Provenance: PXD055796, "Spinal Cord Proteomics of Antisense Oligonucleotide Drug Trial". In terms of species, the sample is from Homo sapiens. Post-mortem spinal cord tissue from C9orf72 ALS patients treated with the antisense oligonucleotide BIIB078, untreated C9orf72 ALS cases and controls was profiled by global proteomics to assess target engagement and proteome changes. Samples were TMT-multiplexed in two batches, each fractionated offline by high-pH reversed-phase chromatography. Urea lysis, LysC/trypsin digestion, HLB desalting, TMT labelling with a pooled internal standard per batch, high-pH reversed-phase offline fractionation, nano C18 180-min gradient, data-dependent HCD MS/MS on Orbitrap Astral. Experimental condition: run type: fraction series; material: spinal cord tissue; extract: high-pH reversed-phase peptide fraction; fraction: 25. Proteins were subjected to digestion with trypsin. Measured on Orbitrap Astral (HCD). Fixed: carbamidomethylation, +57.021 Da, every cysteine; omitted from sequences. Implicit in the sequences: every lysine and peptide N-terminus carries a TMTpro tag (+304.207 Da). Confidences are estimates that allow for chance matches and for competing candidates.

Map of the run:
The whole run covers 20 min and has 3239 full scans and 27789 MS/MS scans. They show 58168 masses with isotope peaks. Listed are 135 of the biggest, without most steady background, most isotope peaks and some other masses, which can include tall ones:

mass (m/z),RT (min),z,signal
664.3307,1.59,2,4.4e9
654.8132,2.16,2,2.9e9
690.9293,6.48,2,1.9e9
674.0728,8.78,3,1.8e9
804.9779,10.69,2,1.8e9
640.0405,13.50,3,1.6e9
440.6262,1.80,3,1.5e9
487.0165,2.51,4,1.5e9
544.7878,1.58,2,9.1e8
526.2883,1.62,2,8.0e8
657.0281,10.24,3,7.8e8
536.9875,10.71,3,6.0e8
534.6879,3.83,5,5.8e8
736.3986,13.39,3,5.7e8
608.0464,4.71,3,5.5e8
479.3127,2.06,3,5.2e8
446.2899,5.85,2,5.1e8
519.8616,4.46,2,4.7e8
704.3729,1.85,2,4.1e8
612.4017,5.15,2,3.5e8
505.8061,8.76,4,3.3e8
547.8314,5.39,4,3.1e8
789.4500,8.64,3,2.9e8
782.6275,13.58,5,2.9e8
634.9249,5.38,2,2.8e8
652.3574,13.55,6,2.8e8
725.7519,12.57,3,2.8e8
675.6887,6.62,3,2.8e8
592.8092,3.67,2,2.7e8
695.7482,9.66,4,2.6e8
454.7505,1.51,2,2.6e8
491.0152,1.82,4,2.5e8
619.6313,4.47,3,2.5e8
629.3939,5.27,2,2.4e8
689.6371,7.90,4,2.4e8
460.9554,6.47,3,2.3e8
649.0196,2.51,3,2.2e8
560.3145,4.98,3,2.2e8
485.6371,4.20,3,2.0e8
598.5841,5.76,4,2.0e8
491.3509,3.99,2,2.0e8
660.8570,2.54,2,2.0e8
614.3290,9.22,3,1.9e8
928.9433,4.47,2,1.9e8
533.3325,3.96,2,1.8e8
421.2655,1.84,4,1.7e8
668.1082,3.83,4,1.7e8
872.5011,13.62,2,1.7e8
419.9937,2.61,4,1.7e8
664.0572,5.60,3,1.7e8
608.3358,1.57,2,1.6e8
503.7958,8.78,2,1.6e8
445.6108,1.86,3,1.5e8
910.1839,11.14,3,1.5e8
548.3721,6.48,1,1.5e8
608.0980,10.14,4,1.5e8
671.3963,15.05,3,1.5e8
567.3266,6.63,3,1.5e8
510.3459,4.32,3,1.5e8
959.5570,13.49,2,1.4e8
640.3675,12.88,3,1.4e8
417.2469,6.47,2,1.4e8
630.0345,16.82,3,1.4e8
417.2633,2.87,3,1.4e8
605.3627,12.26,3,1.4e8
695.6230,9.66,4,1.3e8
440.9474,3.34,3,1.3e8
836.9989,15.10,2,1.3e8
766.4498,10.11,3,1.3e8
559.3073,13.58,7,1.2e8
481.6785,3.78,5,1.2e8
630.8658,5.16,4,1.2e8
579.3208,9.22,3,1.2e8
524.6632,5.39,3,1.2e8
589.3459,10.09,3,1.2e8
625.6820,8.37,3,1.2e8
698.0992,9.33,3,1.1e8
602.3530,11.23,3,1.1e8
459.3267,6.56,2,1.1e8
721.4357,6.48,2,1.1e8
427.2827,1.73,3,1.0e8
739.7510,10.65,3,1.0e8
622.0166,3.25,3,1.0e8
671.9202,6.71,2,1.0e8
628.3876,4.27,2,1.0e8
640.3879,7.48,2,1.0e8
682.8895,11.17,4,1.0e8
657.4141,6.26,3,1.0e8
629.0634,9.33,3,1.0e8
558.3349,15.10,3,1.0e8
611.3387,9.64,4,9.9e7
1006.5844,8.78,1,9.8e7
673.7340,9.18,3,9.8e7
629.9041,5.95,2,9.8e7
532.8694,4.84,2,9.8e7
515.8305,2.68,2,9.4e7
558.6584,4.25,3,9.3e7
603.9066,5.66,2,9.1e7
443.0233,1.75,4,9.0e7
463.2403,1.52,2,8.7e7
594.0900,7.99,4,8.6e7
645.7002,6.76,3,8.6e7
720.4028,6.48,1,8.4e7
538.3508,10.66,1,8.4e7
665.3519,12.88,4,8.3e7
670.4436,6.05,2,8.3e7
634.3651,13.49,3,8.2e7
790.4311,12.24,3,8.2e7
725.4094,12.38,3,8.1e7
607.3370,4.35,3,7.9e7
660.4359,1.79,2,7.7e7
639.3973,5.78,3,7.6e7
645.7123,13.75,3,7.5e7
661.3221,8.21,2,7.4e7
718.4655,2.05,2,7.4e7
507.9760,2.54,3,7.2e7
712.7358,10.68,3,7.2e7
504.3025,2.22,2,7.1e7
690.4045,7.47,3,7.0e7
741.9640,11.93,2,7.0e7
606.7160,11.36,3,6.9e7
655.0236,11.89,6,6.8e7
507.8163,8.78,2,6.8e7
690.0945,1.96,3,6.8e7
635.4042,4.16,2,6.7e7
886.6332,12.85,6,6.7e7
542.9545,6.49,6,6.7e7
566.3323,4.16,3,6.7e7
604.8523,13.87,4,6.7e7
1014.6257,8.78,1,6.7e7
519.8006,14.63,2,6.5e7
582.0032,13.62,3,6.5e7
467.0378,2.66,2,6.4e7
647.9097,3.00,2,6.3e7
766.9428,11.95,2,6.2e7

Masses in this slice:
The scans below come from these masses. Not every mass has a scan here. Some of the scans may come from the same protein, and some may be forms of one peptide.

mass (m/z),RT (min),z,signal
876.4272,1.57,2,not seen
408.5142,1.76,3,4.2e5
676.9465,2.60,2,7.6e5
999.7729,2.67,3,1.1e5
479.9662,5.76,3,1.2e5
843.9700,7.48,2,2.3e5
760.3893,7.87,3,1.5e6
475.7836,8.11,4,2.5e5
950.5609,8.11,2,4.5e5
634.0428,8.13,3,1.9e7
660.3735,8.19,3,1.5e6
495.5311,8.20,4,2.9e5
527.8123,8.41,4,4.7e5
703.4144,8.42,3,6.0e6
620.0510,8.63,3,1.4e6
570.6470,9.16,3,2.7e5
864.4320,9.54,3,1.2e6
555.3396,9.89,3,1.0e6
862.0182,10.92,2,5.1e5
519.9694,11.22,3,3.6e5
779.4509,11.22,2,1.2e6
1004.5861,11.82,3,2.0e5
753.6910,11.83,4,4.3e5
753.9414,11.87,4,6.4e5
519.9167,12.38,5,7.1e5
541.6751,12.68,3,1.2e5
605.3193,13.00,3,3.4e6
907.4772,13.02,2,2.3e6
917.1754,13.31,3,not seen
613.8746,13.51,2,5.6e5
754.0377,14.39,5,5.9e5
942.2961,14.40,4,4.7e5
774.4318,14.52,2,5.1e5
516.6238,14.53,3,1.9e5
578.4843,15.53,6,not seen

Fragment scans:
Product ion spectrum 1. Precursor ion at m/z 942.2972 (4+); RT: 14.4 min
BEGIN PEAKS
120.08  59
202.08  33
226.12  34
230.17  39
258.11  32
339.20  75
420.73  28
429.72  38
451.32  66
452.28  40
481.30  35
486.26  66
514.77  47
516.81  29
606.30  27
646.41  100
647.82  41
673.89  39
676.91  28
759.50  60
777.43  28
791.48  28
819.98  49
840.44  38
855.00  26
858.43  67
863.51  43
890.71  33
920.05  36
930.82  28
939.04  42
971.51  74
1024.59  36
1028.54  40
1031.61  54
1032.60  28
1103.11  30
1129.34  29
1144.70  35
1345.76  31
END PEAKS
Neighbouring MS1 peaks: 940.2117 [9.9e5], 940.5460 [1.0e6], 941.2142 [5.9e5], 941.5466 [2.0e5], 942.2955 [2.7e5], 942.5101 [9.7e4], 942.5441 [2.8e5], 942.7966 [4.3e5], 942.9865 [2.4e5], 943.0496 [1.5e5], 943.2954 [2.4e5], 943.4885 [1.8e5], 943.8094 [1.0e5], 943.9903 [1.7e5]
Peptide matches:
* EVILSGGAINSPQLLMLSGIGNADDLKK: probable
Matched peaks: int. SGG = 202.08 | int. PQL = 339.20 | y1 = 451.32 | b3 = 646.41 | b4 = 759.50 | y9++ = 791.48 | y10++ = 819.98 | y11-NH3++ = 855.00 | y11++ = 863.51 | y12++ = 920.05 | b8 = 1031.61 | b9 = 1144.70 | b11 = 1345.76

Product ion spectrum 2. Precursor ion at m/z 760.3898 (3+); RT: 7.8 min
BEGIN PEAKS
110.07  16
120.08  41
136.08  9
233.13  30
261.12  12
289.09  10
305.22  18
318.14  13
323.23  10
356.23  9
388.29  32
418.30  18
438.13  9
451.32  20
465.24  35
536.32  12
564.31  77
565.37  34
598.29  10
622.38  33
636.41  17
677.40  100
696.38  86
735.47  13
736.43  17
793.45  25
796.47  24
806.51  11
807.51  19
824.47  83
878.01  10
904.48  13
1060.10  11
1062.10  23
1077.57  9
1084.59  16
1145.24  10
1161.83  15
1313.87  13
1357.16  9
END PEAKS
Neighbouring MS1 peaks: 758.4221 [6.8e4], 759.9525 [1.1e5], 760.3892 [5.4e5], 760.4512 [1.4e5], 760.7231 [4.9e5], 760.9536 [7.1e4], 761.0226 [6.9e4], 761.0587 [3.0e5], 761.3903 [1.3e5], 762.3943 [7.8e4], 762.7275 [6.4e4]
Peptide matches:
* CVLFPYGGCQGNGNK: confident
Matched peaks: immonium F = 120.08 | immonium Y = 136.08 | int. PY-CO = 233.13 | int. PY = 261.12 | int. CQ = 289.09 | cleaved tag = 305.22 | int. PYG = 318.14 | y1 = 451.32 | b1 = 465.24 | a2 = 536.32 | b2 = 564.31 | y2 = 565.37 | y9++ = 598.29 | y3 = 622.38 | b3 = 677.40 | y4 = 736.43 | y5 = 793.45 | a4 = 796.47 | b4 = 824.47 | y6-NH3 = 904.48 | b6 = 1084.59

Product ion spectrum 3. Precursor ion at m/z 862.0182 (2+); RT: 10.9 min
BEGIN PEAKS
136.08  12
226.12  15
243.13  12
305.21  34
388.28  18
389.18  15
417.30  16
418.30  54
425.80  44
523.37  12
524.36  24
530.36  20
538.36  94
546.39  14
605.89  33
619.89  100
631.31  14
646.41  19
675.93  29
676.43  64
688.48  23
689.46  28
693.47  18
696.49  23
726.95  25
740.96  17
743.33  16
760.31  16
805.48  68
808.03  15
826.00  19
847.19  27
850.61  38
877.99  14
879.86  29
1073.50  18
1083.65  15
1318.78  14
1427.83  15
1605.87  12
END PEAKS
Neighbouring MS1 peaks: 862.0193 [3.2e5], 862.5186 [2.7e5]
Peptide matches: no peptide assigned

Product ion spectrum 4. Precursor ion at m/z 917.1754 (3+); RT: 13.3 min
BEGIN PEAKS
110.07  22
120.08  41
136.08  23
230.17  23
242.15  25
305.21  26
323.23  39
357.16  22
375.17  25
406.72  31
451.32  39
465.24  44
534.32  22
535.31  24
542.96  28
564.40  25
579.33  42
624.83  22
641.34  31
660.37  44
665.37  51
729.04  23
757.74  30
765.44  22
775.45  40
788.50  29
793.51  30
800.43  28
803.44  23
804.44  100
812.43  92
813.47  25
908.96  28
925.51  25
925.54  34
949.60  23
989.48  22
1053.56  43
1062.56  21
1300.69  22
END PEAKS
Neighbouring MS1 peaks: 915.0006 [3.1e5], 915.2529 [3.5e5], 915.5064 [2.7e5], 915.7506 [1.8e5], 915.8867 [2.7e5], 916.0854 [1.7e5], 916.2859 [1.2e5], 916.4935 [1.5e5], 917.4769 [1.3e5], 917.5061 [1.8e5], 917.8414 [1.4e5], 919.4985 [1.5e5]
Peptide matches:
* ATGMFLQYTVPGTEGVTQLK: probable
Matched peaks: immonium F = 120.08 | immonium Y = 136.08 | cleaved tag = 305.21 | y1 = 451.32 | b3 = 534.32 | y2 = 564.40 | b4 = 665.37 | y4 = 793.51 | b5 = 812.43 | b6 = 925.51 | y6 = 949.60 | b7 = 1053.56

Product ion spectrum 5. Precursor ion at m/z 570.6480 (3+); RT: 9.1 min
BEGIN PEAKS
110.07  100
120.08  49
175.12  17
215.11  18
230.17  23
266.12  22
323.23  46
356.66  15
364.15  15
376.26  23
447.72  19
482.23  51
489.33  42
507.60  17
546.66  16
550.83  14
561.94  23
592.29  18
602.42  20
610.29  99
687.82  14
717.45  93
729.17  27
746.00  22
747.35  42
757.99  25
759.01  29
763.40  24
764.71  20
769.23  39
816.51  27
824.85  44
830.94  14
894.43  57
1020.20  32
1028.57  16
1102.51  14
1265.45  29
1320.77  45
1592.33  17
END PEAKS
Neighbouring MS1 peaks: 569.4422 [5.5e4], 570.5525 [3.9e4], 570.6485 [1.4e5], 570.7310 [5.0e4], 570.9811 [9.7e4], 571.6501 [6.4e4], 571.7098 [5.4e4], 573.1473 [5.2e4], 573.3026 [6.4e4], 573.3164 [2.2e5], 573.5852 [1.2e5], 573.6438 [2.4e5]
Peptide matches:
* ALIDVFHQYSGR: confident
Matched peaks: immonium H = 110.07 | immonium F = 120.08 | y1 = 175.12 | y2-NH3 = 215.11 | int. HQ = 266.12 | b1 = 376.26 | y7++ = 447.72 | y4 = 482.23 | b2 = 489.33 | b7++ = 550.83 | y5-H2O = 592.29 | b3 = 602.42 | y5 = 610.29 | b4 = 717.45 | y6 = 747.35 | b5 = 816.51 | y7 = 894.43

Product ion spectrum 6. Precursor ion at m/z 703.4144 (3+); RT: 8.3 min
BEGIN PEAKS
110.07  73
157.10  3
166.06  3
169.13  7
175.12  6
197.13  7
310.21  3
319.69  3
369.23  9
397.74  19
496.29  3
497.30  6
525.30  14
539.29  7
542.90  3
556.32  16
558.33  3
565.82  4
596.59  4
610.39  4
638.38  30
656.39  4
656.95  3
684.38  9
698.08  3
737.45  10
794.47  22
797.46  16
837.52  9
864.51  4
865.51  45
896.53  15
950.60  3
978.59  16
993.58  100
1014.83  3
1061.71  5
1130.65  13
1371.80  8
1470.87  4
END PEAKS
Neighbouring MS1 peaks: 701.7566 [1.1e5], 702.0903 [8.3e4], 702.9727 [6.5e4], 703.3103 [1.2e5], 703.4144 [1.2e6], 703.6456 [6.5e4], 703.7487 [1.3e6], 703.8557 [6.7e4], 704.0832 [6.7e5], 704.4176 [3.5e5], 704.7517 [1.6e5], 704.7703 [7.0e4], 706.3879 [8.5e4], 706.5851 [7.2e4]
Peptide matches:
* GYIVGAIHPVIQPVGQR: confident
Matched peaks: immonium H = 110.07 | int. VG = 157.10 | int. PV-CO = 169.13 | y1 = 175.12 | int. PV = 197.13 | int. PVI = 310.21 | y9++ = 497.30 | b2 = 525.30 | y5-NH3 = 539.29 | y5 = 556.32 | b8++ = 558.33 | y10++ = 565.82 | a3 = 610.39 | b3 = 638.38 | b10++ = 656.39 | y6 = 684.38 | b4 = 737.45 | b5 = 794.47 | y7 = 797.46 | a6 = 837.52 | b6 = 865.51 | y8 = 896.53 | a7 = 950.60 | b7 = 978.59 | y9 = 993.58 | y10 = 1130.65 | y13 = 1371.80 | y14 = 1470.87

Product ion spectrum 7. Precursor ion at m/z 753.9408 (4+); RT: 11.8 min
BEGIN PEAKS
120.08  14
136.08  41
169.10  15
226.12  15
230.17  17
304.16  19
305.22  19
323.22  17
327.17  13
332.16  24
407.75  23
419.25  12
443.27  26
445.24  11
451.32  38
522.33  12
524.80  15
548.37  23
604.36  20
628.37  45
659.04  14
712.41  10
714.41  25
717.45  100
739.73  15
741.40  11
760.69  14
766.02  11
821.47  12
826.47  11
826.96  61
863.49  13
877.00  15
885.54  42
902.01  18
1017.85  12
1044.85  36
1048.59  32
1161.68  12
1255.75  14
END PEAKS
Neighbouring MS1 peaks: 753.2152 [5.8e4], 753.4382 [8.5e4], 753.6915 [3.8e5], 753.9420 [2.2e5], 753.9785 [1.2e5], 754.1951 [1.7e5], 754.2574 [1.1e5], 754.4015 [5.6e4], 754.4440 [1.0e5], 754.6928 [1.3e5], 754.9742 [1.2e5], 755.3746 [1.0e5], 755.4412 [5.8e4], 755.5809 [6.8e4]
Peptide matches:
* LEGIPAYIVVPQTAPDCKK picked at isotope +1: confident
Matched peaks: immonium Y = 136.08 | int. PA = 169.10 | int. PQ = 226.12 | cleaved tag = 305.22 | int. PQT = 327.17 | int. PAY = 332.16 | y5+++ = 419.25 | int. IPAY = 445.24 | y1 = 451.32 | y3++ = 522.33 | b3 = 604.36 | y5++ = 628.37 | y7++ = 714.41 | b4 = 717.45 | y9++ = 826.96 | b6 = 885.54 | b7 = 1048.59 | b8 = 1161.68 | y5 = 1255.75

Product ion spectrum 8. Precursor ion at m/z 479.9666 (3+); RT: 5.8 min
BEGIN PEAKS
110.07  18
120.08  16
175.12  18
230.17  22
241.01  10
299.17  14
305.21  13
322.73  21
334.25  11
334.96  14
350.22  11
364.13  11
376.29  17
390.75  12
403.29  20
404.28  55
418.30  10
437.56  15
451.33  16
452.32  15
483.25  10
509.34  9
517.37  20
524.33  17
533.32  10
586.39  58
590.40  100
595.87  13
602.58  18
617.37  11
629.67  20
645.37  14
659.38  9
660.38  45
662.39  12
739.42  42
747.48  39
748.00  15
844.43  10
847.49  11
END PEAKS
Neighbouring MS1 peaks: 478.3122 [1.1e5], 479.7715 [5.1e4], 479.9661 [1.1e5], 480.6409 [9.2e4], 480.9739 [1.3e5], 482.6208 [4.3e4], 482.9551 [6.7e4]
Peptide matches:
* VLS(-h2o)IQSHVIR: probable
Matched peaks: immonium H = 110.07 | y1 = 175.12 | cleaved tag = 305.21 | int. HVI = 350.22 | b1 = 404.28 | b2 = 517.37 | y4 = 524.33 | b3 = 586.39 | y6 = 739.42

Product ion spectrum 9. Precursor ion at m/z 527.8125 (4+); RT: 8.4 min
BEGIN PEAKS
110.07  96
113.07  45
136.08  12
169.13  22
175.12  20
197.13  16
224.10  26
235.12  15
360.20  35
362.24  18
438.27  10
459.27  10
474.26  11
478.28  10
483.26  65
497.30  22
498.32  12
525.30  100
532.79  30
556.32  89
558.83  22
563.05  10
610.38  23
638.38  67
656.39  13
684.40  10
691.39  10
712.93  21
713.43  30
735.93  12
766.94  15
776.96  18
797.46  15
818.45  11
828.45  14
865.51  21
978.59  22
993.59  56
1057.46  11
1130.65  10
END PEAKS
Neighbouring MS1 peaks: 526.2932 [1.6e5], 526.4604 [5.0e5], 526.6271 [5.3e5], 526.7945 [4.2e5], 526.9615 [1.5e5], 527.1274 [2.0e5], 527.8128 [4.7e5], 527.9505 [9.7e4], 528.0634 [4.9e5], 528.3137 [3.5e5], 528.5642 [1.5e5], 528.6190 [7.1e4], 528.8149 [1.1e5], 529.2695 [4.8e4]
Same neutral mass as scan 6, in a different charge state and at about the same time. Recurring here: scan 6's b6, b7, b10++, y1, y5, y7, y9 and y10.
Peptide matches:
* GYIVGAIHPVIQPVGQR: confident
Matched peaks: immonium H = 110.07 | immonium Y = 136.08 | int. PV-CO = 169.13 | y1 = 175.12 | int. PV = 197.13 | int. HP = 235.12 | y3 = 360.20 | b1 = 362.24 | int. PVIQ = 438.27 | y4 = 459.27 | b2 = 525.30 | y5 = 556.32 | a3 = 610.38 | b3 = 638.38 | b10++ = 656.39 | b11++ = 712.93 | b11++ M+1 = 713.43 | y14++ = 735.93 | b12++ = 776.96 | y7 = 797.46 | b6 = 865.51 | b7 = 978.59 | y9 = 993.59 | y10 = 1130.65

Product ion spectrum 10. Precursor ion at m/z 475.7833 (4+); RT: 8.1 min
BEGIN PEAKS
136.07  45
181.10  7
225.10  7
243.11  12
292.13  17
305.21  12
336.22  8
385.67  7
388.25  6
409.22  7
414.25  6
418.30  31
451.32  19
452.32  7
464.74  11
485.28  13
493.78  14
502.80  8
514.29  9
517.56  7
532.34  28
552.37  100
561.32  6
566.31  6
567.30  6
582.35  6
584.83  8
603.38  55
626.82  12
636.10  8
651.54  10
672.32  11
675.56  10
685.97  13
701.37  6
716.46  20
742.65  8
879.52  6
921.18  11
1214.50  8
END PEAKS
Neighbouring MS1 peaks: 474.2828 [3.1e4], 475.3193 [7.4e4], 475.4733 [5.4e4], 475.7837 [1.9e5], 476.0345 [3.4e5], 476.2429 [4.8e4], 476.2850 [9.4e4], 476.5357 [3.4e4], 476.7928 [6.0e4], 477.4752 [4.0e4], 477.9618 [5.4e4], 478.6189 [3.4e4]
Peptide matches:
* LNAIYQNNLTK: confident
Matched peaks: immonium Y = 136.07 | int. QN = 243.11 | int. YQ = 292.13 | cleaved tag = 305.21 | b1 = 418.30 | y1 = 451.32 | b2 = 532.34 | y2 = 552.37 | b3 = 603.38 | b4 = 716.46 | b5 = 879.52

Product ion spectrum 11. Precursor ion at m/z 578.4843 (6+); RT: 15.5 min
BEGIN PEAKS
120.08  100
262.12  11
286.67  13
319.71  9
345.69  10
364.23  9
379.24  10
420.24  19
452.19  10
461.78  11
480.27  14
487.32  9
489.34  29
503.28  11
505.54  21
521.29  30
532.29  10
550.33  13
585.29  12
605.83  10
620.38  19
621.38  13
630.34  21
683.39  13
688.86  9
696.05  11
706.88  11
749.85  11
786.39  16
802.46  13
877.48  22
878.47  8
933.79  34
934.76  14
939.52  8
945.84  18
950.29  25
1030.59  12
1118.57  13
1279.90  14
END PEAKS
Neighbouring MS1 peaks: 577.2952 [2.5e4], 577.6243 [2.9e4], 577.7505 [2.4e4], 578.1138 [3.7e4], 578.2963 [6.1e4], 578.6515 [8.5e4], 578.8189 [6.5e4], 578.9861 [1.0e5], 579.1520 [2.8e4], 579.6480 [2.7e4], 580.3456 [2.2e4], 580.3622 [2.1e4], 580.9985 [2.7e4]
Peptide matches:
* DTPALFNFTTQELSSNPPLATILIPPHAR: possible
Matched peaks: immonium F = 120.08 | int. PPLA = 379.24 | b1 = 420.24 | y4 = 480.27 | b2-H2O = 503.28 | b2 = 521.29 | b5 = 802.46

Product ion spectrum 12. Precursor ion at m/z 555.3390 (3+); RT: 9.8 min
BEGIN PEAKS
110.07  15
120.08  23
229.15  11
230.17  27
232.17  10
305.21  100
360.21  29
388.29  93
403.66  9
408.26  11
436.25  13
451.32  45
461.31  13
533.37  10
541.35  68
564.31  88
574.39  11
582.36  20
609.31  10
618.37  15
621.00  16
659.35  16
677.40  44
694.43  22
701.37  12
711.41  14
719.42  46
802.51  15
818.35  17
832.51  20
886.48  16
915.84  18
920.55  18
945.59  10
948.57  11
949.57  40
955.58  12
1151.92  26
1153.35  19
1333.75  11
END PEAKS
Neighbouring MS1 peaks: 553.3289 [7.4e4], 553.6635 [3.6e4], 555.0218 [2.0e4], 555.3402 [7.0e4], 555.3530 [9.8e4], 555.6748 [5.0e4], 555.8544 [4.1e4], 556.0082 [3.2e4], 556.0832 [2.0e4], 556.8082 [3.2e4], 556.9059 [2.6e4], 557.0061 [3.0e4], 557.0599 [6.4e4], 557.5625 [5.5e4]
Peptide matches:
* ELATLLHMK: confident
Matched peaks: immonium H = 110.07 | cleaved tag = 305.21 | y3++ = 360.21 | y1 = 451.32 | y2 = 582.36 | b3 = 618.37 | b4 = 719.42 | b5 = 832.51 | b6 = 945.59

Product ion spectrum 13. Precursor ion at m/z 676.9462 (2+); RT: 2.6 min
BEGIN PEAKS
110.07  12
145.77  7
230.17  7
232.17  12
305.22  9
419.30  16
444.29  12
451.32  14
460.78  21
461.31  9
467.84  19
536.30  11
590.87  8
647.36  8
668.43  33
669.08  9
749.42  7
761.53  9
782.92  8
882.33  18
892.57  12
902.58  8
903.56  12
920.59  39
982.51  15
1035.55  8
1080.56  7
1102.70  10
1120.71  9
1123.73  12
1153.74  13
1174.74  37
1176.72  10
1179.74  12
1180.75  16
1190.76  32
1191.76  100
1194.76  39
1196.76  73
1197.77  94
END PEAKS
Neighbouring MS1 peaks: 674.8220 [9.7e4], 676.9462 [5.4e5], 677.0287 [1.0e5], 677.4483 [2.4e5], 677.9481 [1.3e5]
Peptide matches: not identified

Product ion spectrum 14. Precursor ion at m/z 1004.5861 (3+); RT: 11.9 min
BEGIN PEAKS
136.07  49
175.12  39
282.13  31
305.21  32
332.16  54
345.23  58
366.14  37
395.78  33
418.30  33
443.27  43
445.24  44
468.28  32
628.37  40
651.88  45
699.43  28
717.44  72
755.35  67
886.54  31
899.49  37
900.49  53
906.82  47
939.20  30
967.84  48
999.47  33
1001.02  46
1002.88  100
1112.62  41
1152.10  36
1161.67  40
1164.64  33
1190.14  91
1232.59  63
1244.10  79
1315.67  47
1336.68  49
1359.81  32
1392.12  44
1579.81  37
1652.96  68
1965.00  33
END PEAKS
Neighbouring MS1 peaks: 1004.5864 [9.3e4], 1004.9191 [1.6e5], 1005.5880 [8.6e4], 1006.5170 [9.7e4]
Peptide matches:
* LEGIPAYIVVPQTAPDCKK: probable
Matched peaks: immonium Y = 136.07 | cleaved tag = 305.21 | b1 = 418.30 | y5++ = 628.37 | b4-H2O = 699.43 | b4 = 717.44 | b8 = 1161.67 | b10 = 1359.81 | y9 = 1652.96

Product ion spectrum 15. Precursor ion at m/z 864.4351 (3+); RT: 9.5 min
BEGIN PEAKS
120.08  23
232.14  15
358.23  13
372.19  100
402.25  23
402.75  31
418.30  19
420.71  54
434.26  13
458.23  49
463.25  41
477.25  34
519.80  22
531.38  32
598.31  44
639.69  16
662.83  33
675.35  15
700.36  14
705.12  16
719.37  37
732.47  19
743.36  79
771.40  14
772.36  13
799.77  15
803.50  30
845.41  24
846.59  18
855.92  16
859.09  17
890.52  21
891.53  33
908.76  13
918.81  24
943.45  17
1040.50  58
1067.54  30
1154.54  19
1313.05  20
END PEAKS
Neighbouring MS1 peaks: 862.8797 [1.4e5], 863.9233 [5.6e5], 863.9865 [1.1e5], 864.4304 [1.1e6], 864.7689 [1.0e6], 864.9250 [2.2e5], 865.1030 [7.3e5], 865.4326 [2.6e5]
Peptide matches:
* EHGDPLIEELNPGDALEPEGR: confident
Matched peaks: y2 = 232.14 | b4++ = 372.19 | b5++ = 420.71 | b1 = 434.26 | y4 = 458.23 | b6++ = 477.25 | b8++ = 598.31 | b9++ = 662.83 | y6 = 700.36 | b10++ = 719.37 | b4 = 743.36 | y7 = 771.40 | y9 = 943.45 | y10 = 1040.50 | b17++ = 1067.54 | y11 = 1154.54

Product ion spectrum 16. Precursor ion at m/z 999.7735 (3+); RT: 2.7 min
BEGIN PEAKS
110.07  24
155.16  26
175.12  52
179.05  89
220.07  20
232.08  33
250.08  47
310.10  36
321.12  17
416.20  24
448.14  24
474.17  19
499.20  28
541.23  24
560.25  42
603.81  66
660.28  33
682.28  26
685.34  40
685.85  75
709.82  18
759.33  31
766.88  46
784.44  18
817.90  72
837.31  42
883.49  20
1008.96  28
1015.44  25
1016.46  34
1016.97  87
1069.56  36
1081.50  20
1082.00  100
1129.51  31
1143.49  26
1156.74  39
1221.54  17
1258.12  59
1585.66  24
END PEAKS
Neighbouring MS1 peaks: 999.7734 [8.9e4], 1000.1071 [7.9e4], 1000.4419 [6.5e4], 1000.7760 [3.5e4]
Peptide matches:
* AAEAHVDAHYYEQNEQPTGTCAAC: confident
Matched peaks: immonium H = 110.07 | y1 = 179.05 | y2 = 250.08 | y3 = 321.12 | b9++ = 603.81 | b10++ = 685.34 | b11++ = 766.88 | b5 = 784.44 | y8 = 837.31 | b6 = 883.49 | b15++ = 1016.97 | b8 = 1069.56 | b17++ = 1129.51

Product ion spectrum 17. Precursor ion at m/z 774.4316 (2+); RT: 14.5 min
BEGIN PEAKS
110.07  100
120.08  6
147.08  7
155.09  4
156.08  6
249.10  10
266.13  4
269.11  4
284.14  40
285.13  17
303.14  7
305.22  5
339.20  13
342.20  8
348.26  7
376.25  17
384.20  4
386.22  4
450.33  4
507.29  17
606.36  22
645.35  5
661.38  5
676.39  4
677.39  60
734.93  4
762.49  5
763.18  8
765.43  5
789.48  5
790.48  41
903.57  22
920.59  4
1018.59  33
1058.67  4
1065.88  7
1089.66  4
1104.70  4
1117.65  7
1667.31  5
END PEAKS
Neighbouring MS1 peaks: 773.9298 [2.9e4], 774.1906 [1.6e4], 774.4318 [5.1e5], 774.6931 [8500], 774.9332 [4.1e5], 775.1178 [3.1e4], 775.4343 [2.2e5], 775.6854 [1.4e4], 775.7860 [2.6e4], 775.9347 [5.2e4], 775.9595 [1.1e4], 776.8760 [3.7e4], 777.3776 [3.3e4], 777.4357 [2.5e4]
Peptide matches:
* AMVALIDVFHQ: confident
Matched peaks: immonium H = 110.07 | immonium F = 120.08 | y1 = 147.08 | y2-H2O = 266.13 | y2 = 284.14 | int. FH = 285.13 | cleaved tag = 305.22 | int. LID = 342.20 | a1 = 348.26 | b1 = 376.25 | int. VFH = 384.20 | b2 = 507.29 | b3 = 606.36 | b4 = 677.39 | a5 = 762.49 | p-H2O++ = 765.43 | b5 = 790.48 | b6 = 903.57 | b7 = 1018.59 | a8 = 1089.66 | b8 = 1117.65

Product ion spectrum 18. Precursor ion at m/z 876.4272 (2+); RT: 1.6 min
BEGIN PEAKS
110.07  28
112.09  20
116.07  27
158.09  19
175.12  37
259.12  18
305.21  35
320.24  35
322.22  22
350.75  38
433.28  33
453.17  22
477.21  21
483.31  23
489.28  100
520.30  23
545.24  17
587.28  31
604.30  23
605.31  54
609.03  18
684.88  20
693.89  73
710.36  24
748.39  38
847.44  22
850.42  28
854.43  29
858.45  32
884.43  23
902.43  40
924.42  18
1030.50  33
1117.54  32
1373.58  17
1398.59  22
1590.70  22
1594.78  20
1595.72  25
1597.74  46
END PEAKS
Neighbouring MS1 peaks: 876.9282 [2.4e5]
Peptide matches:
* QSDSQPNSDNLSR: confident
Matched peaks: immonium R-NH3 = 112.09 | y1-NH3 = 158.09 | y1 = 175.12 | cleaved tag = 305.21 | b1 = 433.28 | y4 = 489.28 | b2 = 520.30 | y5-NH3 = 587.28 | y5 = 604.30 | b5 = 850.42 | y8-H2O = 884.43 | y8 = 902.43 | y9 = 1030.50 | y10 = 1117.54

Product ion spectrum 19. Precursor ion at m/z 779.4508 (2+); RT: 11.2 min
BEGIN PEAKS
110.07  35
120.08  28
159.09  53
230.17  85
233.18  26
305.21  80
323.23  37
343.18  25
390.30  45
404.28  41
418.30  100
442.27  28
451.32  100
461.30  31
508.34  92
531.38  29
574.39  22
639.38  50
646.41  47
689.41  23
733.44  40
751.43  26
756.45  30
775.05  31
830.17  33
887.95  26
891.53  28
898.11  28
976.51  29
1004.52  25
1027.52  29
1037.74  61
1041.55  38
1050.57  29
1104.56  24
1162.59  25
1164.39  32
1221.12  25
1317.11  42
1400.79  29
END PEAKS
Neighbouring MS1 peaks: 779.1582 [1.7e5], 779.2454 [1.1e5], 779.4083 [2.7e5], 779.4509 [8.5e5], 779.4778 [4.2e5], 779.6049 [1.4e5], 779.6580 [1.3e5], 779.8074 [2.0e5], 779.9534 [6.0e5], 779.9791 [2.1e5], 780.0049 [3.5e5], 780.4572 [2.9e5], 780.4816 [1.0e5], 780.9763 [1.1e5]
Peptide matches:
* LIDSWMGK: confident
Matched peaks: immonium W = 159.09 | cleaved tag = 305.21 | a1 = 390.30 | b1 = 418.30 | y1 = 451.32 | y2 = 508.34 | b2 = 531.38 | y3 = 639.38 | b3 = 646.41 | b4 = 733.44 | y6 = 1027.52 | b6 = 1050.57

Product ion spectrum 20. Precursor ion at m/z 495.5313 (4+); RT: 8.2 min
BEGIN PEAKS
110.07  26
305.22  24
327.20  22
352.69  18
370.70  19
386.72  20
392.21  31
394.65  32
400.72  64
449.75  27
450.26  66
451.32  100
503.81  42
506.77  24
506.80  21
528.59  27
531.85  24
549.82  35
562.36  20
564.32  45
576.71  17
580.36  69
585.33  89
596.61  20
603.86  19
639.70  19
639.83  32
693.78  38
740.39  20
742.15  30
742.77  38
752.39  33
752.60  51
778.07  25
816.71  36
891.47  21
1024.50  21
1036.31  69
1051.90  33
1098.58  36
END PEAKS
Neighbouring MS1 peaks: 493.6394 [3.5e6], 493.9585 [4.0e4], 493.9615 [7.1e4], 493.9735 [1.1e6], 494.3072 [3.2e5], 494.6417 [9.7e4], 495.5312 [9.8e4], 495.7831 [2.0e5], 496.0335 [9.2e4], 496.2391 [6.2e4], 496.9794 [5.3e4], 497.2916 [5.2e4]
Peptide matches:
* MLNHVLNICEK: confident
Matched peaks: immonium H = 110.07 | cleaved tag = 305.22 | int. VLN = 327.20 | y3++ = 370.70 | b4-NH3++ = 392.21 | b4++ = 400.72 | b5++ = 450.26 | y1 = 451.32 | b6++ = 506.80 | y2-H2O = 562.36 | y2 = 580.36 | y3 = 740.39

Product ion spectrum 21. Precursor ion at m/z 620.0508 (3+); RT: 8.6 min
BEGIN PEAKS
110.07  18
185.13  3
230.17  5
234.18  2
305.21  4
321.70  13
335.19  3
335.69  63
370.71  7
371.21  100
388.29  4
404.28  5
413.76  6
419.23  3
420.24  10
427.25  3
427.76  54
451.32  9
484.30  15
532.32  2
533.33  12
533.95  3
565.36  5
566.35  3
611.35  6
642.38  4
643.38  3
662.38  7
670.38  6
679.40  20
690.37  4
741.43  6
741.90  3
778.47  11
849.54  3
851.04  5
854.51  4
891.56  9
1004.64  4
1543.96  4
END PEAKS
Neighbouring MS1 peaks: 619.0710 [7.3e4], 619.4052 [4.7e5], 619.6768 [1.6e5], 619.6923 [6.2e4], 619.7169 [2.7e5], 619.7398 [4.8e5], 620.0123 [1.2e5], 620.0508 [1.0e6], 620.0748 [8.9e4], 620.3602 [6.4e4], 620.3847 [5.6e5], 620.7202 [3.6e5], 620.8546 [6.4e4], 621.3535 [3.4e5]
Peptide matches:
* N(deam)LHALILVNNK: confident
Matched peaks: immonium H = 110.07 | int. AL = 185.13 | cleaved tag = 305.21 | b3++ = 335.69 | b4++ = 371.21 | b1 = 420.24 | b5++ = 427.76 | y1 = 451.32 | b6++ = 484.30 | b7-NH3++ = 532.32 | b2 = 533.33 | y2 = 565.36 | a3 = 642.38 | y3-NH3 = 662.38 | b3 = 670.38 | y3 = 679.40 | b4 = 741.43 | y4 = 778.47 | b5 = 854.51 | y5 = 891.56 | y6 = 1004.64

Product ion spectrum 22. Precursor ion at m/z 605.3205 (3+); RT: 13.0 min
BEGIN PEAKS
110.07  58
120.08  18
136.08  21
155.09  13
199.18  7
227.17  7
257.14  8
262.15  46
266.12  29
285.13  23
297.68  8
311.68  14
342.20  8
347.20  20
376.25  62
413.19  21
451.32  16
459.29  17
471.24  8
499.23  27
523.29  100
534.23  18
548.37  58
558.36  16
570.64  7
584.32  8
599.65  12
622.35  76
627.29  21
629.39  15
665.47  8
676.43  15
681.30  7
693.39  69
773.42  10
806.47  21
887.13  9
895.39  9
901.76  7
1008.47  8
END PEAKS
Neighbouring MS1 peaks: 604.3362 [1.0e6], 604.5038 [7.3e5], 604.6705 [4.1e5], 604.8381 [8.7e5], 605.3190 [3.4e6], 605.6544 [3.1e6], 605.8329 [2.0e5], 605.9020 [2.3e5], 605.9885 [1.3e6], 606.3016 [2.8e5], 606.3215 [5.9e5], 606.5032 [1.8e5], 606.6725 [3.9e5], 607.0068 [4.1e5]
Peptide matches:
* AM(ox)VALIDVFHQYS: confident
Matched peaks: immonium H = 110.07 | immonium F = 120.08 | immonium Y = 136.08 | int. LI-CO = 199.18 | int. LI = 227.17 | int. FH-CO = 257.14 | int. HQ = 266.12 | int. FH = 285.13 | int. LID = 342.20 | b1 = 376.25 | int. FHQ = 413.19 | b2-CH4SO = 459.29 | int. DVFH = 499.23 | b2 = 523.29 | y4 = 534.23 | b3-CH4SO = 558.36 | b3 = 622.35 | b4-CH4SO = 629.39 | y5 = 681.30 | b4 = 693.39 | b11++ = 773.42 | b5 = 806.47 | y7 = 895.39 | y8 = 1008.47

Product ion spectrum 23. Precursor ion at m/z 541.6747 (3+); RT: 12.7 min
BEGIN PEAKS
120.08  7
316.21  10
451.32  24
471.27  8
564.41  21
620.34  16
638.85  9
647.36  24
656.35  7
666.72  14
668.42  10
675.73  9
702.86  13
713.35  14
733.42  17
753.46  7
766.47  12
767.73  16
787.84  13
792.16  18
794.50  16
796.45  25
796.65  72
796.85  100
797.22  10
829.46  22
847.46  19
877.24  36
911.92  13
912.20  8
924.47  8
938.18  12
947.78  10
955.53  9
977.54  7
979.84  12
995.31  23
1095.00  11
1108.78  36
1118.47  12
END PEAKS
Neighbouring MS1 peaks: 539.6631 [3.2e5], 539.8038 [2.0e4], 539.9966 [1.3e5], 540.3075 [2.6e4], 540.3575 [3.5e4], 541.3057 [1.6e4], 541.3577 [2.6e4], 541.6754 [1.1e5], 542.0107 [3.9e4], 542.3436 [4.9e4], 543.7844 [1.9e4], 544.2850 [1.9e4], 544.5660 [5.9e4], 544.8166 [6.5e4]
Peptide matches:
* WEINVIIK: confident
Matched peaks: y1 = 451.32 | b2 = 620.34 | b3 = 733.42 | b4-H2O = 829.46 | b4 = 847.46

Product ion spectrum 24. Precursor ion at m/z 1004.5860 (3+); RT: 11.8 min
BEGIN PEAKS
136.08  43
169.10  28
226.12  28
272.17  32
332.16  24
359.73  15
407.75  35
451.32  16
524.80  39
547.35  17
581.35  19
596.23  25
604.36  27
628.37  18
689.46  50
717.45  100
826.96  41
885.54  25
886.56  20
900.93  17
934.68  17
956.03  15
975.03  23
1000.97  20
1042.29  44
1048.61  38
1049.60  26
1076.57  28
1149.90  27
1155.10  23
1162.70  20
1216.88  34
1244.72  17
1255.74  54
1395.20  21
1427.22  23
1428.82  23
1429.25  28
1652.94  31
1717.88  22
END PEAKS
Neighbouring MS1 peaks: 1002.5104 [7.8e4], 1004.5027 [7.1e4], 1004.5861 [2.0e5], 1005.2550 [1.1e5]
Same precursor as scan 14 and at about the same time. Shared peaks include scan 14's b4, y5++ and y9.
Peptide matches:
* LEGIPAYIVVPQTAPDCKK: probable
Matched peaks: immonium Y = 136.08 | int. PAY = 332.16 | y1 = 451.32 | b3 = 604.36 | y5++ = 628.37 | b4 = 717.45 | y9++ = 826.96 | b6 = 885.54 | b7 = 1048.61 | y5 = 1255.74 | y9 = 1652.94

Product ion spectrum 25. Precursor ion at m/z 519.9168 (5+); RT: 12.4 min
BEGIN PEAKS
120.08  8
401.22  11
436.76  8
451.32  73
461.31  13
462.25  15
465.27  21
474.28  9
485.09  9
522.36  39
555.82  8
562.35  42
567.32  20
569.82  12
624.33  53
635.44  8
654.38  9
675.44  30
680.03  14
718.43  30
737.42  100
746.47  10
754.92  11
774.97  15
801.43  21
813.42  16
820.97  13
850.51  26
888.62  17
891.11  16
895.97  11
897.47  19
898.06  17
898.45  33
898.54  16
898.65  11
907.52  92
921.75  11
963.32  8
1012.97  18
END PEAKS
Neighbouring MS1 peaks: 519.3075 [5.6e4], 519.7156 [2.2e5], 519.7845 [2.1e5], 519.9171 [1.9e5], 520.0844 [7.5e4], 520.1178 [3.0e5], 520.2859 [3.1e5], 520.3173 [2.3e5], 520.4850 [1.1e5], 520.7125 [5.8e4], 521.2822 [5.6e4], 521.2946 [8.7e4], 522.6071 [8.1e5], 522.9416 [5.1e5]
Peptide matches:
* GVTIASGGVLPNIHPELLAK picked at isotope +1: probable
Matched peaks: y1 = 451.32 | b2 = 461.31 | int. PNIH = 462.25 | y2 = 522.36 | b3 = 562.35 | y3 = 635.44 | b4 = 675.44 | y10++ = 718.43 | b5 = 746.47 | y11++ = 774.97

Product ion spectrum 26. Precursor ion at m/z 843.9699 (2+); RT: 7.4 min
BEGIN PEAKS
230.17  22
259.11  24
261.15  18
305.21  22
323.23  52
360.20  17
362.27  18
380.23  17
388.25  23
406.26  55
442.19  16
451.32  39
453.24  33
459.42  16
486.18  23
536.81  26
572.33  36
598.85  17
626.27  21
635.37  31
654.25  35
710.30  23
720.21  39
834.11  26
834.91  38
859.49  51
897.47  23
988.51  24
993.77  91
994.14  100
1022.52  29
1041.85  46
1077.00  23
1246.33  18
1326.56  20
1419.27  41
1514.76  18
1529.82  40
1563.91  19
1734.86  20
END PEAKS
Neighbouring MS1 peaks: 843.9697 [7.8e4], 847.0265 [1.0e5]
Peptide matches:
* TFQFSYGTK: possible
Matched peaks: cleaved tag = 305.21 | b1 = 406.26 | y1 = 451.32 | y5 = 859.49 | b5-H2O = 897.47

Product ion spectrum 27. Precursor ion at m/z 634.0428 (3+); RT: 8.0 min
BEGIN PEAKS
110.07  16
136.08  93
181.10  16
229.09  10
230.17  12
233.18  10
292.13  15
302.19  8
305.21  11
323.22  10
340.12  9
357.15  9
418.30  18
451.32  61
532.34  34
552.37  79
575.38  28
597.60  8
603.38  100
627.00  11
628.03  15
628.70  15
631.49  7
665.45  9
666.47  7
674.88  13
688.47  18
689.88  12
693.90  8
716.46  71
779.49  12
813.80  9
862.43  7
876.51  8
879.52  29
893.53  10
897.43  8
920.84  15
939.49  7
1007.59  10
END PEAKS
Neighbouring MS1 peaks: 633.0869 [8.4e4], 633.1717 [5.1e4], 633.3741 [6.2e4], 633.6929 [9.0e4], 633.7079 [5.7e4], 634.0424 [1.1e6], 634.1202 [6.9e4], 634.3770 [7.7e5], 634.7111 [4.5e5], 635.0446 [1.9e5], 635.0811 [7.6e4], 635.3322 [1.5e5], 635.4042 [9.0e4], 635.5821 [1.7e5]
The same neutral mass as scan 10, at another charge and at about the same time. The peaks in common include scan 10's b1, b2, b3, b4, b5, y1 and y2.
Peptide matches:
* LNAIYQNNLTK: confident
Matched peaks: immonium Y = 136.08 | int. NN = 229.09 | int. YQ = 292.13 | cleaved tag = 305.21 | int. QNN = 357.15 | b1 = 418.30 | y1 = 451.32 | b2 = 532.34 | y2 = 552.37 | a3 = 575.38 | b3 = 603.38 | p-H2O+++ = 628.03 | y3 = 665.45 | a4 = 688.47 | b4 = 716.46 | y4 = 779.49 | y5-NH3 = 876.51 | b5 = 879.52 | y5 = 893.53 | b6 = 1007.59

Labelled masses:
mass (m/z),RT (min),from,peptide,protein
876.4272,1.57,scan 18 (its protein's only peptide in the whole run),QSDSQPNSDNLSR,PLEKHA1 (rests on one peptide)
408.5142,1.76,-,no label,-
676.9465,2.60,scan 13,no label,-
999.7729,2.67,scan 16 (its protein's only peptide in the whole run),AAEAHVDAHYYEQNEQPTGTCAAC,ADK (rests on one peptide)
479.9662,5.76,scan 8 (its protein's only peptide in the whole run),VLS(-h2o)IQSHVIR,PDXK (rests on one peptide)
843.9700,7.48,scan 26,TFQFSYGTK (uncertain),"SAMM50, if the peptide is right"
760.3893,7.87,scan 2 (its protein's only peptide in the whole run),CVLFPYGGCQGNGNK,AMBP (rests on one peptide)
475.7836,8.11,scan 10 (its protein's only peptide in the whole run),LNAIYQNNLTK,GSR (rests on one peptide)
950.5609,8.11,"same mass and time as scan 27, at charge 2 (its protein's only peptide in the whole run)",LNAIYQNNLTK,GSR (rests on one peptide)
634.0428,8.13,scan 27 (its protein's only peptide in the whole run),LNAIYQNNLTK,GSR (rests on one peptide)
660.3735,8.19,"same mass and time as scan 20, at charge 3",MLNHVLNICEK,NAA50
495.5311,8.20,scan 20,MLNHVLNICEK,NAA50
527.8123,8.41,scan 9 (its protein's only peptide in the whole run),GYIVGAIHPVIQPVGQR,RFTN2 (rests on one peptide)
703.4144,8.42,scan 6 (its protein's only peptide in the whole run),GYIVGAIHPVIQPVGQR,RFTN2 (rests on one peptide)
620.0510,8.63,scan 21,N(deam)LHALILVNNK,DCN
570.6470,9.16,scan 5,ALIDVFHQYSGR,S100B
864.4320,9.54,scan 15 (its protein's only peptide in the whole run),EHGDPLIEELNPGDALEPEGR,CRTAC1 (rests on one peptide)
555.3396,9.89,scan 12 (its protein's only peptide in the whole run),ELATLLHMK,NHEJ1 (rests on one peptide)
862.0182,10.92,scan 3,no label,-
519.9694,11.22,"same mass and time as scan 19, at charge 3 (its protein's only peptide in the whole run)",LIDSWMGK,RECQL (rests on one peptide)
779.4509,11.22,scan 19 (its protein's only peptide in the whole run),LIDSWMGK,RECQL (rests on one peptide)
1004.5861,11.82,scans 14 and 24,LEGIPAYIVVPQTAPDCKK,SRR
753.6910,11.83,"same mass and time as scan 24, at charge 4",LEGIPAYIVVPQTAPDCKK,SRR
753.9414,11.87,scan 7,LEGIPAYIVVPQTAPDCKK picked at isotope +1,SRR
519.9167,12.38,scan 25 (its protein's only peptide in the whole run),GVTIASGGVLPNIHPELLAK picked at isotope +1,MACROH2A1 (rests on one peptide)
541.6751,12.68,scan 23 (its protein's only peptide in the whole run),WEINVIIK,VPS13A (rests on one peptide)
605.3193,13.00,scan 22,AM(ox)VALIDVFHQYS,S100B
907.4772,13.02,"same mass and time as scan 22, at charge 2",AM(ox)VALIDVFHQYS,S100B
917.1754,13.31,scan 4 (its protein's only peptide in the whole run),ATGMFLQYTVPGTEGVTQLK,ZFYVE21 (rests on one peptide)
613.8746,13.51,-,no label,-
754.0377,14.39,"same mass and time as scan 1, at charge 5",EVILSGGAINSPQLLMLSGIGNADDLKK,CHDH
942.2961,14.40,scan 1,EVILSGGAINSPQLLMLSGIGNADDLKK,CHDH
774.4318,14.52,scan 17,AMVALIDVFHQ,S100B
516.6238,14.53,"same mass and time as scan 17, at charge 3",AMVALIDVFHQ,S100B
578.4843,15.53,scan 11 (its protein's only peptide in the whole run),DTPALFNFTTQELSSNPPLATILIPPHAR (uncertain),"GSK3B, if the peptide is right (rests on one peptide)"

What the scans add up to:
- Scans 5, 17 and 22: 3 peptides of Protein S100-B (S100B, P04271). These scans cover residues 7-21 of its 92 residues.